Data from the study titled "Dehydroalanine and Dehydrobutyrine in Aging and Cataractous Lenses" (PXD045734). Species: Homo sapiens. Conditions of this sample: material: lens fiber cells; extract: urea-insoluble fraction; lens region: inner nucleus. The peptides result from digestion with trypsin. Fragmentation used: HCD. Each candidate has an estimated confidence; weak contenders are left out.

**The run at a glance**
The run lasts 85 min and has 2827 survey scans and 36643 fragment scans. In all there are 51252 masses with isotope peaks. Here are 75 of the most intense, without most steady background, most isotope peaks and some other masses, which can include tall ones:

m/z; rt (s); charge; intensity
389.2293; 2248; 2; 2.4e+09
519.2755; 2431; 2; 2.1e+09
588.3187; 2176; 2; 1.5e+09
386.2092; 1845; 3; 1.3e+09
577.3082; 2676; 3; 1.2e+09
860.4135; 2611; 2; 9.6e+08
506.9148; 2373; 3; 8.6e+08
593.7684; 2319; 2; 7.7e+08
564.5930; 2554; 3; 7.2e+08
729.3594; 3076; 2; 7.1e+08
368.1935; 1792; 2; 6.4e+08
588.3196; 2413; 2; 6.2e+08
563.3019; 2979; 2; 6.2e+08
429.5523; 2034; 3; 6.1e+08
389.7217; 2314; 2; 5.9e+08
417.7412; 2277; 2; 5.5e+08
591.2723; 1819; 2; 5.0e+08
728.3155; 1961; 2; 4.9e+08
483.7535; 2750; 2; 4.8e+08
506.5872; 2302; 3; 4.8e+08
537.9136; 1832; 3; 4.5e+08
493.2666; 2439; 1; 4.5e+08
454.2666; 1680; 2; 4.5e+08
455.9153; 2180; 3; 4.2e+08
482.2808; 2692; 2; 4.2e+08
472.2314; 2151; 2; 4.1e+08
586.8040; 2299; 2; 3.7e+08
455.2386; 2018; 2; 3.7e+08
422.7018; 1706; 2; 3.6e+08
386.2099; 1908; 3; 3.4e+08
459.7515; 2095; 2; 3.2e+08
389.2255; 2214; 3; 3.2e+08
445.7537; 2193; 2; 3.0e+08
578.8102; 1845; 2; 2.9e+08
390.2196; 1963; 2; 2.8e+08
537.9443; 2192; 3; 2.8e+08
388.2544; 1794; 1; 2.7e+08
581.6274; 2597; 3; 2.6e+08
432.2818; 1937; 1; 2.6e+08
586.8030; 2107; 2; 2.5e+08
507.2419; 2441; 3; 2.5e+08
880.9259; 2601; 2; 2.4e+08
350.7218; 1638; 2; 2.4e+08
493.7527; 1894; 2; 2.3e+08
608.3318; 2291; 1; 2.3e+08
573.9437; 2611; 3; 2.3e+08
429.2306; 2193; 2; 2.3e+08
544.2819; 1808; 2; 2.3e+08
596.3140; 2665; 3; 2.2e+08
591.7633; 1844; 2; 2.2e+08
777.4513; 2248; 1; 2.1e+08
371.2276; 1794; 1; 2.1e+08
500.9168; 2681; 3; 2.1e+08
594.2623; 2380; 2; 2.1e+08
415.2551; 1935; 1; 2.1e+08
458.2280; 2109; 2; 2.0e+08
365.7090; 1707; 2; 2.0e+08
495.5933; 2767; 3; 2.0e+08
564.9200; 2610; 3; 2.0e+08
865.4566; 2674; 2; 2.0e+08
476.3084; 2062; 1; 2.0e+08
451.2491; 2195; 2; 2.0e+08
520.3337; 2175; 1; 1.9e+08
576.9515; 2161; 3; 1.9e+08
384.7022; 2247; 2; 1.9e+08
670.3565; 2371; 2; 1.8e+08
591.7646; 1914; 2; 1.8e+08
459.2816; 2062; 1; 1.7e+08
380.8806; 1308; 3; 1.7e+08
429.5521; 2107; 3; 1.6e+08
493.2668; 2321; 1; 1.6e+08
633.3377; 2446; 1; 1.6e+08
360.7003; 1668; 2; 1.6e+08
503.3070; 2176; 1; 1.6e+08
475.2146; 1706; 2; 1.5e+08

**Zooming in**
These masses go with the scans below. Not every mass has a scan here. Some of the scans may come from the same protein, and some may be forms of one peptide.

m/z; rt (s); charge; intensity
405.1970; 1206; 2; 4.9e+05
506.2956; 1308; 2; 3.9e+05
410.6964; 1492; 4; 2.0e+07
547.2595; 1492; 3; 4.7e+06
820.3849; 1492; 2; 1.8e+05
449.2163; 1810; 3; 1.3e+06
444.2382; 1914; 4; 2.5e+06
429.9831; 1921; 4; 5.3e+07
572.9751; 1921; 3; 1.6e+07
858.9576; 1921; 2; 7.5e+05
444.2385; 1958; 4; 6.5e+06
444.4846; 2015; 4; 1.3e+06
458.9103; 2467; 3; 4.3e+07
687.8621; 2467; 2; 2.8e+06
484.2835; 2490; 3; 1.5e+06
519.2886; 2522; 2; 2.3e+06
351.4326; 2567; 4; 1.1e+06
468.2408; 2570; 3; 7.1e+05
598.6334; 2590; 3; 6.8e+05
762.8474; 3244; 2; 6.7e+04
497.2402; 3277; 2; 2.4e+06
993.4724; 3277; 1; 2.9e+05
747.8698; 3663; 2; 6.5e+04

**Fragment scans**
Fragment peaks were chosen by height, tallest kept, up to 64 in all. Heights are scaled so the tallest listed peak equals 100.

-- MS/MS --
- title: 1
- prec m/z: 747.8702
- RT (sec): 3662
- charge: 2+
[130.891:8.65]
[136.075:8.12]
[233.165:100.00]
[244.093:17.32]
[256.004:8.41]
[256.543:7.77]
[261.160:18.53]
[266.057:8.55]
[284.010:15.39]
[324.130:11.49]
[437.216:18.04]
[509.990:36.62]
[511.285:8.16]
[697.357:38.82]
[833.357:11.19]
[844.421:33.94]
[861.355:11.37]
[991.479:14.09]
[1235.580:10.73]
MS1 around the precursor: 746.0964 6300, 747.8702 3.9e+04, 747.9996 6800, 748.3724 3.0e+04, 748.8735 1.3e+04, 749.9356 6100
Assignments: y4 511.285; y6 +GE 697.357; y7 +F 844.421; y8 +F 991.479; b2 +LF 261.160; a2 233.165; DQ internal 244.093; GEH internal 324.130; GEHL internal 437.216
Leading candidate: LFDQFFGEHLLE
Certainty: fairly high, 90%
Other contenders: none
Source protein: Alpha-crystallin B chain (CRYAB, P02511)

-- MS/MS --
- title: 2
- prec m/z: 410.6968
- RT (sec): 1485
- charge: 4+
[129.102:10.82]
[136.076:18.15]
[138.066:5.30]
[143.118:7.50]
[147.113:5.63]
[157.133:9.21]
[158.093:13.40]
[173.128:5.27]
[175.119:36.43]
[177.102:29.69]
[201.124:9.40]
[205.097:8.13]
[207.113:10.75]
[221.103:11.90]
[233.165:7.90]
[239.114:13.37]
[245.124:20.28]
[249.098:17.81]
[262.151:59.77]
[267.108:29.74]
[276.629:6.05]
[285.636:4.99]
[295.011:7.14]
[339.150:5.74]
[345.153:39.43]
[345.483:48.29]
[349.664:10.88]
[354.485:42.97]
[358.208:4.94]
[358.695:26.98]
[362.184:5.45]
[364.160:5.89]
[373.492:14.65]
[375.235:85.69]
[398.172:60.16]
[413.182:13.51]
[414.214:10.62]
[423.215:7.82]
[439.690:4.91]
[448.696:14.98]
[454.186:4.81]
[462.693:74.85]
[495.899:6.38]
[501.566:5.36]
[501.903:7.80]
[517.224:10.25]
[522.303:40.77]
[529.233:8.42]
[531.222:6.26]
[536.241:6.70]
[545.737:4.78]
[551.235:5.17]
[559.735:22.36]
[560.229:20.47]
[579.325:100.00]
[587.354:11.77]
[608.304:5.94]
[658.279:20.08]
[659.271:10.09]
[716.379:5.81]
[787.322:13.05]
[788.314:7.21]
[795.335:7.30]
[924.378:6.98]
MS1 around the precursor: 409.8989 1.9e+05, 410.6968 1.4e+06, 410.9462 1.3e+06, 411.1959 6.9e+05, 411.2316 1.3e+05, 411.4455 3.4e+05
Assignments: y1 +R 175.119; y2 +S 262.151; y3 +I 375.235; y4 +F 522.303; y5 +G 579.325; y6 +H 716.379; y6++ 358.695; y7++ +E 423.215; y12+++ 501.566; b2 +HE 267.108; b4++ +ER 276.629; b6 +QD 795.335; b6++ 398.172; b7 +E 924.378; b7++ 462.693; b8++ +H 531.222; b8+++ 354.485; b9++ +G 559.735; b9+++ 373.492; y1-NH3 158.093; y2-NH3 245.124; y3-NH3 358.208; y7-H2O++ 414.214; y9-NH3++ 536.241; b2-H2O 249.098; a2 239.114; IS-CO internal 173.128; GF-CO internal 177.102; IS internal 201.124; GF internal 205.097; ERQD internal 529.233; y12+++ 13C 501.903
Leading candidate: HEERQDEHGFISR
Certainty: high, 99%
Other contenders: none
Source protein: Alpha-crystallin B chain (CRYAB, P02511)

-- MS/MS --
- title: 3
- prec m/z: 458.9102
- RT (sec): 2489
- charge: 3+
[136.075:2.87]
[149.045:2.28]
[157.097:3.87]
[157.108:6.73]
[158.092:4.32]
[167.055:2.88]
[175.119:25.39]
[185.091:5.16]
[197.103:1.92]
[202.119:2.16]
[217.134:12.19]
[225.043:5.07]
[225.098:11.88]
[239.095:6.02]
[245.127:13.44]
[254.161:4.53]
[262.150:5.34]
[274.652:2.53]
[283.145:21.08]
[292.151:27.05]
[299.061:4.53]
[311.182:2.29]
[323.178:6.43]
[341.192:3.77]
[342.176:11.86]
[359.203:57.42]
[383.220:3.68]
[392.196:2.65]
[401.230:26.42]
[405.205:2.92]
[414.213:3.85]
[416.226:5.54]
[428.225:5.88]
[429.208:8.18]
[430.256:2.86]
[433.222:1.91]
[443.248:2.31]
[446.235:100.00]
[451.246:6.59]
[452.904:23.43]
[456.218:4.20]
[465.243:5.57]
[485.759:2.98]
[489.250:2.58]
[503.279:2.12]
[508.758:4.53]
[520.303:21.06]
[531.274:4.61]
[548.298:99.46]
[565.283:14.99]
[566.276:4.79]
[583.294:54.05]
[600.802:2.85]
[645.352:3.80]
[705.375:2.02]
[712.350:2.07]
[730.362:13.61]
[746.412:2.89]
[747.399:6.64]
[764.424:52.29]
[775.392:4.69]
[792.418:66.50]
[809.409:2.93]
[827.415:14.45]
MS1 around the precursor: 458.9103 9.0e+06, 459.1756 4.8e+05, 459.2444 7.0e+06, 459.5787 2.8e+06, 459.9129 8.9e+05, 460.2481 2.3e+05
Assignments: y1 +R 175.119; y2 +S 262.150; y3 +P 359.203; y4 +S 446.235; y5 +H 583.294; y5++ 292.151; y6 +F 730.362; y7 +P 827.415; y7++ 414.213; b2 +RP 254.161; b3 +F 401.230; b4 +F 548.298; b4++ 274.652; b5 +P 645.352; b5++ 323.178; b6 +F 792.418; b7++ +H 465.243; b8++ +S 508.758; b10++ +PS 600.802; y1-H2O 157.108; y1-NH3 158.092; y2-NH3 245.127; y3-H2O 341.192; y3-NH3 342.176; y4-H2O 428.225; y4-NH3 429.208; y5-H2O 565.283; y5-H2O++ 283.145; y6-H2O 712.350; y7-H2O 809.409; y7-H2O++ 405.205; b3-H2O 383.220; b4-NH3 531.274; b6-NH3 775.392; a4 520.303; a6 764.424; prec-H2O+++ 452.904; SP-CO internal 157.097; SP internal 185.091; HS-CO internal 197.103; HS internal 225.098; PFF internal 392.196; PFFP internal 489.250; PFHSP internal 566.276
Leading candidate: RPFFPFHSPSR
Certainty: high, 99%
Other contenders: none
Source protein: Alpha-crystallin B chain (CRYAB, P02511)

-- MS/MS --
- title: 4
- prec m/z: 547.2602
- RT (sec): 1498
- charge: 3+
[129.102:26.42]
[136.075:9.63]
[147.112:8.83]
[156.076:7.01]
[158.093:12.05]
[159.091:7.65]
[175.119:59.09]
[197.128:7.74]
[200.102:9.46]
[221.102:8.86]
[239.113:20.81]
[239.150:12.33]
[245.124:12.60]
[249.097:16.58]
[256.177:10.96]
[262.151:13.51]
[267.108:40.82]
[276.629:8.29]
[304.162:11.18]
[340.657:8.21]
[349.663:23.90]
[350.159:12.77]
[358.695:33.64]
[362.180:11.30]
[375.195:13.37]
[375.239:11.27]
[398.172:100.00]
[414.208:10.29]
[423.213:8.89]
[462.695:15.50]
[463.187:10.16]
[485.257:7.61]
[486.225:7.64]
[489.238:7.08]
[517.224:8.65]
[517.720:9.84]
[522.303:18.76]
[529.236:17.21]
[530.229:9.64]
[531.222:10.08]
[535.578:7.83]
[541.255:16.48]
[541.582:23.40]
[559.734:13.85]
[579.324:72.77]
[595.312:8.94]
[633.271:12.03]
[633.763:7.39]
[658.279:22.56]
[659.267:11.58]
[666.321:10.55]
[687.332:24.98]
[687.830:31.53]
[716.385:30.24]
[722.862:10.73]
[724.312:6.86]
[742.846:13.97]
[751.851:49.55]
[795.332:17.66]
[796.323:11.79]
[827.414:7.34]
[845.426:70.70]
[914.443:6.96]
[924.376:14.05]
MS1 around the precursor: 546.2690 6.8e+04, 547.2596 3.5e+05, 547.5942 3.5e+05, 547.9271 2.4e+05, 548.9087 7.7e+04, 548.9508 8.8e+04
The same neutral mass as scan 2, at another charge and at about the same time. Recurring here: that scan's y1, y2, y3, y4, y5, y6, y6++ and y7++.
Assignments: y1 +R 175.119; y2 +S 262.151; y3 +I 375.239; y4 +F 522.303; y5 +G 579.324; y6 +H 716.385; y6++ 358.695; y7 +E 845.426; y7++ 423.213; y11++ 687.332; y12++ +E 751.851; b2 +HE 267.108; b4++ +ER 276.629; b5++ +Q 340.657; b6 +D 795.332; b6++ 398.172; b7 +E 924.376; b7++ 462.695; b8++ +H 531.222; b9++ +G 559.734; b10++ +F 633.271; y1-NH3 158.093; y2-NH3 245.124; y7-H2O 827.414; y7-H2O++ 414.208; y12-H2O++ 742.846; b2-H2O 249.097; a2 239.113; prec-H2O+++ 541.255; prec-NH3+++ 541.582; ERQD internal 529.236; y11++ 13C 687.830
Leading candidate: HEERQDEHGFISR
Certainty: high, 99%
Other contenders: none
Source protein: Alpha-crystallin B chain (CRYAB, P02511)

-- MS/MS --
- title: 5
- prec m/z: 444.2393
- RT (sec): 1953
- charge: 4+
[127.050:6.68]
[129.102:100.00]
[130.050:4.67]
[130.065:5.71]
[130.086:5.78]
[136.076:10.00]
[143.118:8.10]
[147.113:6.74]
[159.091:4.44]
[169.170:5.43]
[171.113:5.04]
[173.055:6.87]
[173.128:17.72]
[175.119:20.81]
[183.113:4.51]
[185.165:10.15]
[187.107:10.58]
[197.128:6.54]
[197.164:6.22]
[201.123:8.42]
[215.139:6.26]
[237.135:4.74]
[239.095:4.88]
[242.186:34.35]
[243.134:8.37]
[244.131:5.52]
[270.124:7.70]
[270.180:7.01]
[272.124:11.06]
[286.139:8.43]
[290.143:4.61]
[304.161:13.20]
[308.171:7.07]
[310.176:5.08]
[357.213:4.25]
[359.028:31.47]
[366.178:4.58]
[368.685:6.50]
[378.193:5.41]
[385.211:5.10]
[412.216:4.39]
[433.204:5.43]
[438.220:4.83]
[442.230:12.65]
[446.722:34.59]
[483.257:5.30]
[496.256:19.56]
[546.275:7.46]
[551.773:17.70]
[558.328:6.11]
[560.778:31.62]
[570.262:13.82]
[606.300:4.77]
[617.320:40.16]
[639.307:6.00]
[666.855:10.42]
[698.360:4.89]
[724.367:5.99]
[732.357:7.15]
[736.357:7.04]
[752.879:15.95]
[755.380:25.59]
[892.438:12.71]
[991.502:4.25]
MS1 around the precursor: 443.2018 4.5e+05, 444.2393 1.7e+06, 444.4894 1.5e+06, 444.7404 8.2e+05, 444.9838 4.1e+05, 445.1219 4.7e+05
Assignments: y1 +R 175.119; y2 +E 304.161; y3 +E 433.204; y4 +H 570.262; y5 +K 698.360; y6 +G 755.380; y6++ 378.193; y7 +H 892.438; y7++ 446.722; y8 +V 991.502; y8++ 496.256; y9++ +E 560.778; y10++ +I 617.320; y11++ +V 666.855; y12++ +D 724.367; y13++ +G 752.879; b2 +[Carbamidomethyl]-VL 270.180; b4 +GD 442.230; y9-H2O++ 551.773; a1 129.102; a2 242.186; LG-CO internal 143.118; LG internal 171.113; GD internal 173.055; IE-CO internal 215.139; VH internal 237.135; IE internal 243.134; GDV internal 272.124; LGD internal 286.139; EVH internal 366.178; LGDV internal 385.211
Leading candidate: [Carbamidomethyl]-VLGDVIEVHGKHEER
Certainty: medium, 65%
Other contenders: none
Source protein: Alpha-crystallin B chain (CRYAB, P02511), if the peptide is right

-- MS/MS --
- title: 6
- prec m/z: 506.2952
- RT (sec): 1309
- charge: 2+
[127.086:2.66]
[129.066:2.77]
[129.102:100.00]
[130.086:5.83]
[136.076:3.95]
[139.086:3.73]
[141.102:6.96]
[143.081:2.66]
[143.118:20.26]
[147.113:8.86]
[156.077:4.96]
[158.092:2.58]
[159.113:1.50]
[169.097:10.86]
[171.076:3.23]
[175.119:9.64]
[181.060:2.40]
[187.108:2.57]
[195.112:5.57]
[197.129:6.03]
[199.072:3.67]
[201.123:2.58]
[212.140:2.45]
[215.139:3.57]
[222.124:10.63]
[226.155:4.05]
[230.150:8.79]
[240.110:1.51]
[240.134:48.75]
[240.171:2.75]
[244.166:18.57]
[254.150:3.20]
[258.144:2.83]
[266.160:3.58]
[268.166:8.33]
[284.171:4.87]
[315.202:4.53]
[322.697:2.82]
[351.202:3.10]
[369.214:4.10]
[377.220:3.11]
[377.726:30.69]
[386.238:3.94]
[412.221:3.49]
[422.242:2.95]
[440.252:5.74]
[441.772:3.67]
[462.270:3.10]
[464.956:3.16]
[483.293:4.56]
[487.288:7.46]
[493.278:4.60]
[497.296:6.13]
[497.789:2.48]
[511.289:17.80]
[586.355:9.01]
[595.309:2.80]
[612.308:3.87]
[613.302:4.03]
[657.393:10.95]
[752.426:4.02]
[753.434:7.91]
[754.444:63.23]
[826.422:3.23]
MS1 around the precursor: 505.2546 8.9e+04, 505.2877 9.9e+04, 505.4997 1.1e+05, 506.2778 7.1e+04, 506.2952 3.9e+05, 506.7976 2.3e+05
Assignments: y1 +K 147.113; y2 +P 244.166; y3 +A 315.202; y4 +A 386.238; y5 +T 487.288; y6 +V 586.355; y7 +A 657.393; y8 +P 754.444; y8++ 377.726; y9++ +K 441.772; b2 +EK 258.144; y1-H2O 129.102; y1-NH3 130.086; y2-H2O 226.155; y4-NH3 369.214; b2-H2O 240.134; b5-H2O++ 254.150; a2 230.150; PA-CO internal 141.102; AA internal 143.081; PA internal 169.097; VT internal 201.123; PAV internal 268.166; PAVTA internal 440.252; PAVTAA internal 511.289
Leading candidate: EKPAVTAAPK
Certainty: high, 99%
Other contenders: none
Source protein: Alpha-crystallin B chain (CRYAB, P02511)

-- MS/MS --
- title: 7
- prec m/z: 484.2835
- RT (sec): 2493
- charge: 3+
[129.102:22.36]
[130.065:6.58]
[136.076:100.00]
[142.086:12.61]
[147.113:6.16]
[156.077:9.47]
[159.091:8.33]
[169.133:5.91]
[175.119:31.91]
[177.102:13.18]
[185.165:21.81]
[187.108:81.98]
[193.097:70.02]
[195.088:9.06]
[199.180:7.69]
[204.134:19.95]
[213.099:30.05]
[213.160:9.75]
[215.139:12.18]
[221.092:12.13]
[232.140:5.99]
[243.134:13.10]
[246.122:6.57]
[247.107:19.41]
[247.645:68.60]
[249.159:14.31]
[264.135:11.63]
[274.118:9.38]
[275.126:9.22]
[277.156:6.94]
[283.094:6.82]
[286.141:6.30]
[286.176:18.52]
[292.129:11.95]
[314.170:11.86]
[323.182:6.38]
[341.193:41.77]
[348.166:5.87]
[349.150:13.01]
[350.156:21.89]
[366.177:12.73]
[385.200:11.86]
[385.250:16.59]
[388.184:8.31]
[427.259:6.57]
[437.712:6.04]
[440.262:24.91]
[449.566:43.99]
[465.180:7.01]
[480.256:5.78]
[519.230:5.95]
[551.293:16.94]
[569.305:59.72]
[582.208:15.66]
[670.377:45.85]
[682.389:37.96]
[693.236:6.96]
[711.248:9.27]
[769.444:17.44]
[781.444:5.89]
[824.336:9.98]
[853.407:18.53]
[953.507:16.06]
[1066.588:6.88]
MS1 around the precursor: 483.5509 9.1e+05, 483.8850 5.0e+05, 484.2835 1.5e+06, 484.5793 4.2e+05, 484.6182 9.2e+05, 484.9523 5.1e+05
Assignments: y1 +K 147.113; y2 +G 204.134; y3 +H 341.193; y4 +V 440.262; y5 +E 569.305; y6 +I 682.389; y9 +GDV 953.507; y10 +L 1066.588; b2 +VK[Carboxymethyl] 286.176; b6 670.377; b7 +V 769.444; y1-H2O 129.102; y2-NH3 187.108; y3-H2O 323.182; y5-H2O 551.293; LGD internal 286.141; EVH-H2O internal 348.166; EVH internal 366.177
Leading candidate: VK[Carboxymethyl]VLGDVIEVHGK
Certainty: medium, 70%
Other contenders: none
Source protein: Alpha-crystallin B chain (CRYAB, P02511), if the peptide is right

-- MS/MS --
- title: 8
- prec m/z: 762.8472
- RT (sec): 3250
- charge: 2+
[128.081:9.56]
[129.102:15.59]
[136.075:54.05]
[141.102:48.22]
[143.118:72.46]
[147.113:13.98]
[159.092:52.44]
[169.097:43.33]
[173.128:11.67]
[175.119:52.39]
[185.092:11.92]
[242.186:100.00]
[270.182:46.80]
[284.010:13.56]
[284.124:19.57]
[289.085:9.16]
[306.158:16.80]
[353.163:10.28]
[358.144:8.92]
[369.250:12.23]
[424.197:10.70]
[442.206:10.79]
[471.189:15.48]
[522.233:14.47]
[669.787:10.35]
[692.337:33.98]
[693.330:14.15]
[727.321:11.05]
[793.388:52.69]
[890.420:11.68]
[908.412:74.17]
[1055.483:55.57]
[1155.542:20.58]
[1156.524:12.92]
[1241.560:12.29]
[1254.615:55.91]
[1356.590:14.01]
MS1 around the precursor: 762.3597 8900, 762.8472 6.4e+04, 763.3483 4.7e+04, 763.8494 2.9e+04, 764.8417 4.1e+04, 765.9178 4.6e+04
Assignments: y1 +R 175.119; y2 +M 306.158; y4 +SE 522.233; y6 +GL 692.337; y7 +T 793.388; y8 +D 908.412; y9 +F 1055.483; y10 +W 1241.560; y11 +S[Formyl] 1356.590; y12++ +P 727.321; b2 +AP 169.097; b3 +S[Formyl] 284.124; y11-H2O++ 669.787; a2 141.102; immonium W 159.092
Leading candidate: APS[Formyl]WFDTGLSEMR
Certainty: fairly high, 90%
Other contenders: none
Source protein: Alpha-crystallin B chain (CRYAB, P02511)

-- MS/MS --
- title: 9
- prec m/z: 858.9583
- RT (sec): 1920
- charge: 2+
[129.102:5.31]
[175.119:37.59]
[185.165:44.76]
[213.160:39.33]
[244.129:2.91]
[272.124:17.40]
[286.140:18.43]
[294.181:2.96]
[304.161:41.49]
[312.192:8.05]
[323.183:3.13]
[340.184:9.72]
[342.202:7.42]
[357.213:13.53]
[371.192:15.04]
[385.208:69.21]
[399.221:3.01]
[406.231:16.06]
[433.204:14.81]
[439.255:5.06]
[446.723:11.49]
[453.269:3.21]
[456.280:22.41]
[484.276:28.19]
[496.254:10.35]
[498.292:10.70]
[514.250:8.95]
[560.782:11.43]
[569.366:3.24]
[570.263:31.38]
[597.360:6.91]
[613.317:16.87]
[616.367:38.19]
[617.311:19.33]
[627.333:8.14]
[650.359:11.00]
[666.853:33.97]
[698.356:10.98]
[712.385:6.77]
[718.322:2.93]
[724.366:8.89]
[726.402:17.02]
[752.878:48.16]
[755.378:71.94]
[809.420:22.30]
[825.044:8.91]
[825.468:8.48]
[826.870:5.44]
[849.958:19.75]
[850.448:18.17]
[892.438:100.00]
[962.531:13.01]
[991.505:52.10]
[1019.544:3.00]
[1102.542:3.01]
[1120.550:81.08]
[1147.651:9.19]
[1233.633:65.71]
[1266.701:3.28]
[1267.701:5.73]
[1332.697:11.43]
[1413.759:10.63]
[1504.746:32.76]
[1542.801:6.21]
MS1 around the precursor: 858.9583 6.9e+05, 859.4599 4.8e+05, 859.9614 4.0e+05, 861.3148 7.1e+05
Assignments: y1 +R 175.119; y2 +E 304.161; y3 +E 433.204; y4 +H 570.263; y5 +K 698.356; y6 +G 755.378; y7 +H 892.438; y7++ 446.723; y8 +V 991.505; y8++ 496.254; y9 +E 1120.550; y9++ 560.782; y10 +I 1233.633; y11 +V 1332.697; y11++ 666.853; y12++ +D 724.366; y13 +G 1504.746; y13++ 752.878; y14++ +L 809.420; b2 +VL 213.160; b4 +GD 385.208; b5 +V 484.276; b6 +I 597.360; b7 +E 726.402; b8 +V 825.468; b9 +H 962.531; b10 +G 1019.544; b11 +K 1147.651; b13 +HE 1413.759; b14 +E 1542.801; y9-H2O 1102.542; b12-H2O 1266.701; a2 185.165; a4 357.213; a5 456.280; a6 569.366; prec-NH3++ 850.448; GDV internal 272.124; LGD internal 286.140; HGK internal 323.183; VIE internal 342.202
Leading candidate: VLGDVIEVHGKHEER
Certainty: high, 99%
Other contenders: none
Source protein: Alpha-crystallin B chain (CRYAB, P02511)

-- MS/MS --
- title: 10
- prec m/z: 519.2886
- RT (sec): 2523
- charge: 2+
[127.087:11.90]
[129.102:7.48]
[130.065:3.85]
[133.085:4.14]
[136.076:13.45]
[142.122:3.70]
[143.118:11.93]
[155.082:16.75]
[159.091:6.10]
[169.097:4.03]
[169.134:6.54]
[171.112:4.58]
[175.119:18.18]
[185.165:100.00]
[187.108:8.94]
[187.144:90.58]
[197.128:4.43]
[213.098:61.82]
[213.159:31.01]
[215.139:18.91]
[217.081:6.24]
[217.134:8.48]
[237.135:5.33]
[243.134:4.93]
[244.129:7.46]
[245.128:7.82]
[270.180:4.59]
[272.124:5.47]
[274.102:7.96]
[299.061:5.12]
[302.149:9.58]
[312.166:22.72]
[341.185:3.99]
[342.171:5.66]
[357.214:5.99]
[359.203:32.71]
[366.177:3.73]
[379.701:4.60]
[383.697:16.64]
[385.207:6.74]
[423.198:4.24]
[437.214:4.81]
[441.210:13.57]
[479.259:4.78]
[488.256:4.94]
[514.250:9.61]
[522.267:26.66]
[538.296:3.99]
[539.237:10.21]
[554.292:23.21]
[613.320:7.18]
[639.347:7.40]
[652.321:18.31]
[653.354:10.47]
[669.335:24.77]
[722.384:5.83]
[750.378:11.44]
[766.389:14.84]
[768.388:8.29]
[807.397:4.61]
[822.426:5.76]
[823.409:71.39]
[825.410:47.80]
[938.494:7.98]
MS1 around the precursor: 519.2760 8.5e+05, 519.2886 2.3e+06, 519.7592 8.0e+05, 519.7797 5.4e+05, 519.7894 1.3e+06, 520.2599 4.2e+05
Compared with scan 9, this peptide measures about 679.34 Da lighter. Shared peaks include that scan's b2 and b4. Moved by the same mass: that scan's y7 to 213.098 (y2 here), y8 to 312.166 (y3 here), y9 to 441.210 (y4 here), y10 to 554.292 (y5 here), y11 to 653.354 (y6 here).
Assignments: y2 +HG 213.098; y3 +V 312.166; y4 +E 441.210; y5 +I 554.292; y6 +V 653.354; y7 +D 768.388; y8 +G 825.410; y9 +L 938.494; b2 +VL 213.159; b3 +G 270.180; b4 +D 385.207; y4-H2O 423.198; y7-H2O 750.378; y8-H2O 807.397; a2 185.165; a4 357.214; GDV internal 272.124; EVH internal 366.177; IEVH internal 479.259
Leading candidate: VLGDVIEVHG
Certainty: high, 99%
Other contenders: none
Source protein: Alpha-crystallin B chain (CRYAB, P02511)

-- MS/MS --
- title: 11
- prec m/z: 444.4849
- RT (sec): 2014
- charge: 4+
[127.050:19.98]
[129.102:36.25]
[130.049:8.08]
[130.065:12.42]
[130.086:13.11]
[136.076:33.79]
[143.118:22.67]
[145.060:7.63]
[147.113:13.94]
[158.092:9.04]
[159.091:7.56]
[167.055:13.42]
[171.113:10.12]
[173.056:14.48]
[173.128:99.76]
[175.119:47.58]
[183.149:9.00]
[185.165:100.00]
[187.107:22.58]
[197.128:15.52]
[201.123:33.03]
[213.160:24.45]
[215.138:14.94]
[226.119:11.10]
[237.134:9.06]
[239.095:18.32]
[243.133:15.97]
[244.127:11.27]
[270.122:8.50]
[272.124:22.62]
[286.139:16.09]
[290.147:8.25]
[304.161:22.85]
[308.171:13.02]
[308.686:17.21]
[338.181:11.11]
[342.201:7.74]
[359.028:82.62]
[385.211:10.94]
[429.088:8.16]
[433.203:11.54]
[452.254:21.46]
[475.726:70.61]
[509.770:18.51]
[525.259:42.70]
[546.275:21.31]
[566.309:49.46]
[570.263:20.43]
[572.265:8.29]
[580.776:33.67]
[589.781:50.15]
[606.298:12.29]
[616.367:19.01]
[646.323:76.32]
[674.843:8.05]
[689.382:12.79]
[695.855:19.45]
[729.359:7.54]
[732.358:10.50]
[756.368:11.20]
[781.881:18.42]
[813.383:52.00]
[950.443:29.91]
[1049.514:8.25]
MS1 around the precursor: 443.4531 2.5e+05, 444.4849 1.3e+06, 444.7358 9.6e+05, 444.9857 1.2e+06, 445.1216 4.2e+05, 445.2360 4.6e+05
Against scan 9, this peptide measures about 58.01 Da heavier. The peaks in common include scan 9's b2, b4, y1, y2, y3 and y4. Shifted by that mass, divided by the ion's charge: that scan's y5 to 756.368, y6 to 813.383, y7 to 950.443, y7++ to 475.726, y8 to 1049.514.
Assignments: y1 +R 175.119; y2 +E 304.161; y3 +E 433.203; y4 +H 570.263; y5 +K[Carboxymethyl] 756.368; y6 +G 813.383; y7 +H 950.443; y7++ 475.726; y8 +V 1049.514; y8++ 525.259; y9++ +E 589.781; y10++ +I 646.323; y11++ +V 695.855; y13++ +GD 781.881; b2 +VL 213.160; b4 +GD 385.211; y1-NH3 158.092; y9-H2O++ 580.776; a2 185.165; LG-CO internal 143.118; GD-CO internal 145.060; LG internal 171.113; GD internal 173.056; IE-CO internal 215.138; VH internal 237.134; IE internal 243.133; GK[Carboxymethyl] internal 244.127; GDV internal 272.124; LGD internal 286.139; VIE internal 342.201
Leading candidate: VLGDVIEVHGK[Carboxymethyl]HEER
Certainty: medium, 75%
Other contenders: none
Source protein: Alpha-crystallin B chain (CRYAB, P02511), if the peptide is right

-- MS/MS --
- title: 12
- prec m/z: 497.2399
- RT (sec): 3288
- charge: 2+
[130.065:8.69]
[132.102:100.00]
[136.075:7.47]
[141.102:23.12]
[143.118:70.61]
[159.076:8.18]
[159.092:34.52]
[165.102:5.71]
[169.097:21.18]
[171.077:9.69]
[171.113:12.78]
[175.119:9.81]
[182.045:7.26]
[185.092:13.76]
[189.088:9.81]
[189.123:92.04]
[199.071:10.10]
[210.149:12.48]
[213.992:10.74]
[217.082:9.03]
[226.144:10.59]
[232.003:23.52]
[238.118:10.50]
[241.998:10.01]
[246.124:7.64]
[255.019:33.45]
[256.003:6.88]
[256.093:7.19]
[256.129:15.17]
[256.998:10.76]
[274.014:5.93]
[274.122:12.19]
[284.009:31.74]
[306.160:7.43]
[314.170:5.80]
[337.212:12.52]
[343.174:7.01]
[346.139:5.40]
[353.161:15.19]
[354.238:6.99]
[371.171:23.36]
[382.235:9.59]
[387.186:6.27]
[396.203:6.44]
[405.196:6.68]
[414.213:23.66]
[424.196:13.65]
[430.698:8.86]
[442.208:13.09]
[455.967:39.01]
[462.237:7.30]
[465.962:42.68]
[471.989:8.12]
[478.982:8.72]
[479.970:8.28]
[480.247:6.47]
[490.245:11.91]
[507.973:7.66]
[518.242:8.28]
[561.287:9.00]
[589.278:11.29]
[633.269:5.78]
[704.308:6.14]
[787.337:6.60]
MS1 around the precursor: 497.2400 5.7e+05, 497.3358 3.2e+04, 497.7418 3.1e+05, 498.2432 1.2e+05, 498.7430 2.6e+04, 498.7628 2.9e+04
Assignments: y1 +L 132.102; y2 +G 189.123; y4 +DT 405.196; b2 +AP 169.097; b3 +S 256.129; b4 +W 442.208; b5 +F 589.278; b6 +D 704.308; y2-H2O 171.113; y4-H2O 387.186; b3-H2O 238.118; b4-H2O 424.196; b7-H2O 787.337; a2 141.102; a4 414.213; PSW-H2O internal 353.161; PSW internal 371.171; PSWF internal 518.242; PSWFD internal 633.269; immonium W 159.092
Leading candidate: APSWFDTGL
Certainty: high, 99%
Other contenders: none
Source protein: Alpha-crystallin B chain (CRYAB, P02511)

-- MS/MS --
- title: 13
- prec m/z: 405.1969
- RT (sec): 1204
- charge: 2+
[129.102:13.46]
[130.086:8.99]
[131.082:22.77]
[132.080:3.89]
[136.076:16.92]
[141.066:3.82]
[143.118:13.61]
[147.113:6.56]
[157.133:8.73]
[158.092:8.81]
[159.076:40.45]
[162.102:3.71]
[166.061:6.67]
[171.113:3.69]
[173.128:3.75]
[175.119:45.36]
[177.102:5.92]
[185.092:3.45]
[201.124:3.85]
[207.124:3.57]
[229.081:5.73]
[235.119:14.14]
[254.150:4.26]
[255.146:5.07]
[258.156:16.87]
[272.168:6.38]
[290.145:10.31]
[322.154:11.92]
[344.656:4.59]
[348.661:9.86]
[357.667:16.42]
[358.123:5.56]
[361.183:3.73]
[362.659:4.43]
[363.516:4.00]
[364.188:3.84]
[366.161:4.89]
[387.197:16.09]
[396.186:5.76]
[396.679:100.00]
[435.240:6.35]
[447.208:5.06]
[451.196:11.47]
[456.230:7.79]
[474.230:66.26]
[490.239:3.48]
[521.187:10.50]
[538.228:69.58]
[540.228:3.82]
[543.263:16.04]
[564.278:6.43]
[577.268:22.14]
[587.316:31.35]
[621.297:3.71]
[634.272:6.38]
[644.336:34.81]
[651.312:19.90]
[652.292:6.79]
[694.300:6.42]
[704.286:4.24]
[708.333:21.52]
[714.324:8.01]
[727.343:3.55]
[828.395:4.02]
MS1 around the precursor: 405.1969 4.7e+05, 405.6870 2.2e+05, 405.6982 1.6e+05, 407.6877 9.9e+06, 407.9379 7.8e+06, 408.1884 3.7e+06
Assignments: y1 +R 175.119; y2 +M[Oxidation] 322.154; y3 +E 451.196; y4 +S 538.228; y5 +L 651.312; y6 +G 708.333; b2 +TG 159.076; y1-NH3 158.092; y2-CH4SO 258.156; y3-CH4SO 387.197; y4-CH4SO 474.230; y5-CH4SO 587.316; y6-CH4SO 644.336; b2-H2O 141.066; b3-H2O 254.150; a2 131.082; prec-H2O++ 396.186; prec-NH3++ 396.679; GL-CO internal 143.118; GL internal 171.113; LS-CO internal 173.128; LS internal 201.124
Leading candidate: TGLSEM[Oxidation]R
Certainty: high, 99%
Other contenders: none
Source protein: Alpha-crystallin B chain (CRYAB, P02511)

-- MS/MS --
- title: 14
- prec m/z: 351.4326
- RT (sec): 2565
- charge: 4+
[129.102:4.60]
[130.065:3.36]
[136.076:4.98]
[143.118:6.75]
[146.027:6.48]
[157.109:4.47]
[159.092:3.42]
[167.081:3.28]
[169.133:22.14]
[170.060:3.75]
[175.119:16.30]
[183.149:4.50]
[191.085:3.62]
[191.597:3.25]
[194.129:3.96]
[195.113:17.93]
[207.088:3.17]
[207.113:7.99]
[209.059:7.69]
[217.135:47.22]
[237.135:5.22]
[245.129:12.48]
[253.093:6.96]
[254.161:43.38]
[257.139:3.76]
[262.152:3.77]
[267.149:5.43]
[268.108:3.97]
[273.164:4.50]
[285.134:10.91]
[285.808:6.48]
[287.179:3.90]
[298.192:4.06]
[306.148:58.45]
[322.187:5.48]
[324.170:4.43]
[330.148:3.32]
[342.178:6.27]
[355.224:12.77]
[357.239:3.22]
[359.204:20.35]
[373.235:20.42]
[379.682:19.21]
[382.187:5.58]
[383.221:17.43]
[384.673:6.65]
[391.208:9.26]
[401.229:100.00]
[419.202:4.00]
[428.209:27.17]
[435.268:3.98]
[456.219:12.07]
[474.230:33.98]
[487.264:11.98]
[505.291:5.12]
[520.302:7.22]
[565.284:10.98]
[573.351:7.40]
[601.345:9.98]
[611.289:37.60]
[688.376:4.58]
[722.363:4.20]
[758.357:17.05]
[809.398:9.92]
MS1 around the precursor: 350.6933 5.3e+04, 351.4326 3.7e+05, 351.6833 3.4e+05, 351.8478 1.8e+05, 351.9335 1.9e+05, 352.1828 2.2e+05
Relative to scan 3, this peptide measures about 27.99 Da heavier. Shared peaks include scan 3's b2, b3, y1, y2 and y3. Shifted by that mass, divided by the ion's charge: that scan's y4 to 474.230, y5 to 611.289, y5++ to 306.148, y6 to 758.357, y7++ to 428.209.
Assignments: y1 +R 175.119; y2 +S 262.152; y3 +P 359.204; y4 +S[Formyl] 474.230; y5 +H 611.289; y5++ 306.148; y6 +F 758.357; y6++ 379.682; y7++ +P 428.209; y7+++ 285.808; b2 +RP 254.161; b3 +F 401.229; y1-H2O 157.109; y3-NH3 342.178; y4-H2O 456.219; y7-H2O++ 419.202; b2-NH3 237.135; b3-H2O 383.221; a3 373.235; PF-CO internal 217.135; PF internal 245.129; HS[Formyl] internal 253.093; FH-CO internal 257.139; FH internal 285.134; PFH internal 382.187
Leading candidate: RPFFPFHS[Formyl]PSR
Certainty: fairly high, 90%
Other contenders: none
Source protein: Alpha-crystallin B chain (CRYAB, P02511)

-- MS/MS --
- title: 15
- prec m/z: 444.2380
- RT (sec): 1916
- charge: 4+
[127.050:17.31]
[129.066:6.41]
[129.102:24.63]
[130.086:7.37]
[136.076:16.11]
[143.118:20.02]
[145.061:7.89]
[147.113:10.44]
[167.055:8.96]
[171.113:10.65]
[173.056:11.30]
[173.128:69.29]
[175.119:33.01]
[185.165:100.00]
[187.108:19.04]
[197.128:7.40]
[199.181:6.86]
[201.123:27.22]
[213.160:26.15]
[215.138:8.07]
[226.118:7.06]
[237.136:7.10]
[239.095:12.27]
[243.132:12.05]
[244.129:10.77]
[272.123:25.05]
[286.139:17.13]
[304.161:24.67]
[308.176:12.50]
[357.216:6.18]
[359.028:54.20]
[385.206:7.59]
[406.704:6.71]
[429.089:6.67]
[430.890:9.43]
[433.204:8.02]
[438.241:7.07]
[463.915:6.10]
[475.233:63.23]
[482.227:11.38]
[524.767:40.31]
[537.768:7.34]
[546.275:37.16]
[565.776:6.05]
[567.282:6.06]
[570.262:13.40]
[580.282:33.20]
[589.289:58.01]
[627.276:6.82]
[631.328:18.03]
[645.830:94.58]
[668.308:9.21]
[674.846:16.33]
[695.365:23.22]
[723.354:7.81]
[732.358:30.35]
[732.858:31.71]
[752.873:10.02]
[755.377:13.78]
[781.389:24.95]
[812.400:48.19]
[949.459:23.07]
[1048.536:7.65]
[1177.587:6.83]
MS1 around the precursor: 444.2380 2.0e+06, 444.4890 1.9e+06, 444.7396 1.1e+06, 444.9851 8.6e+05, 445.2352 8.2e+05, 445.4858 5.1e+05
Compared with scan 9, this peptide measures about 57.02 Da heavier. Recurring here: that scan's b2, b4, y1, y2, y3 and y4. Shifted by that mass, divided by the ion's charge: that scan's y5 to 755.377, y6 to 812.400, y7 to 949.459, y7++ to 475.233, y8 to 1048.536.
Assignments: y1 +R 175.119; y2 +E 304.161; y3 +E 433.204; y4 +H 570.262; y5 +K[Carbamidomethyl] 755.377; y6 +G 812.400; y6++ 406.704; y7 +H 949.459; y7++ 475.233; y8 +V 1048.536; y8++ 524.767; y9++ +E 589.289; y10++ +I 645.830; y10+++ 430.890; y11++ +V 695.365; y11+++ 463.915; y12++ +D 752.873; y13++ +G 781.389; b2 +VL 213.160; b4 +GD 385.206; y9-H2O++ 580.282; a2 185.165; a4 357.216; LG-CO internal 143.118; GD-CO internal 145.061; LG internal 171.113; GD internal 173.056; IE-CO internal 215.138; VH internal 237.136; IE internal 243.132; GDV internal 272.123; LGD internal 286.139
Leading candidate: VLGDVIEVHGK[Carbamidomethyl]HEER
Certainty: medium, 65%
Other contenders: VLGDVIEVHGKH[Carbamidomethyl]EER (very low, 10%)
Positional isomers that this scan does not fully resolve.
Source protein: Alpha-crystallin B chain (CRYAB, P02511), if the peptide is right

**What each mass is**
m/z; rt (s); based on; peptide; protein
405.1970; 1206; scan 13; TGLSEM[Oxidation]R; CRYAB
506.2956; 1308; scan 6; EKPAVTAAPK; CRYAB
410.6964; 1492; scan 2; HEERQDEHGFISR; CRYAB
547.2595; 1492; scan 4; HEERQDEHGFISR; CRYAB
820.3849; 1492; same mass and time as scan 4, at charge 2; HEERQDEHGFISR; CRYAB
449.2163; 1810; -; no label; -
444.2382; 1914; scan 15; VLGDVIEVHGK[Carbamidomethyl]HEER (uncertain); CRYAB, if the peptide is right
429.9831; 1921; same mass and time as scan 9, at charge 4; VLGDVIEVHGKHEER; CRYAB
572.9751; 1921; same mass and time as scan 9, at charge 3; VLGDVIEVHGKHEER; CRYAB
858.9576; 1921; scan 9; VLGDVIEVHGKHEER; CRYAB
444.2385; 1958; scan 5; [Carbamidomethyl]-VLGDVIEVHGKHEER (uncertain); CRYAB, if the peptide is right
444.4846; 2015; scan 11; VLGDVIEVHGK[Carboxymethyl]HEER (uncertain); CRYAB, if the peptide is right
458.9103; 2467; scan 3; RPFFPFHSPSR; CRYAB
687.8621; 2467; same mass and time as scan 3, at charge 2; RPFFPFHSPSR; CRYAB
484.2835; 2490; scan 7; VK[Carboxymethyl]VLGDVIEVHGK (uncertain); CRYAB, if the peptide is right
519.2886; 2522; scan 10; VLGDVIEVHG; CRYAB
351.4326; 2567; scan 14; RPFFPFHS[Formyl]PSR; CRYAB
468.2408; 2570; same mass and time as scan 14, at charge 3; RPFFPFHS[Formyl]PSR; CRYAB
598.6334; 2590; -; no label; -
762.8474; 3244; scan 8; APS[Formyl]WFDTGLSEMR; CRYAB
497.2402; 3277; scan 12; APSWFDTGL; CRYAB
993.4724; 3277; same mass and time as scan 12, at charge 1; APSWFDTGL; CRYAB
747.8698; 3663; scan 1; LFDQFFGEHLLE; CRYAB

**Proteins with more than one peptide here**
- Scans 1, 2, 3, 4, 6, 8, 9, 10, 12, 13 and 14: 9 peptides of Alpha-crystallin B chain (CRYAB, P02511). These scans cover residues 12-34, 57-69, 93-116 and 165-174 of its 175 residues. Scans 5, 7, 11 and 15 may belong here too.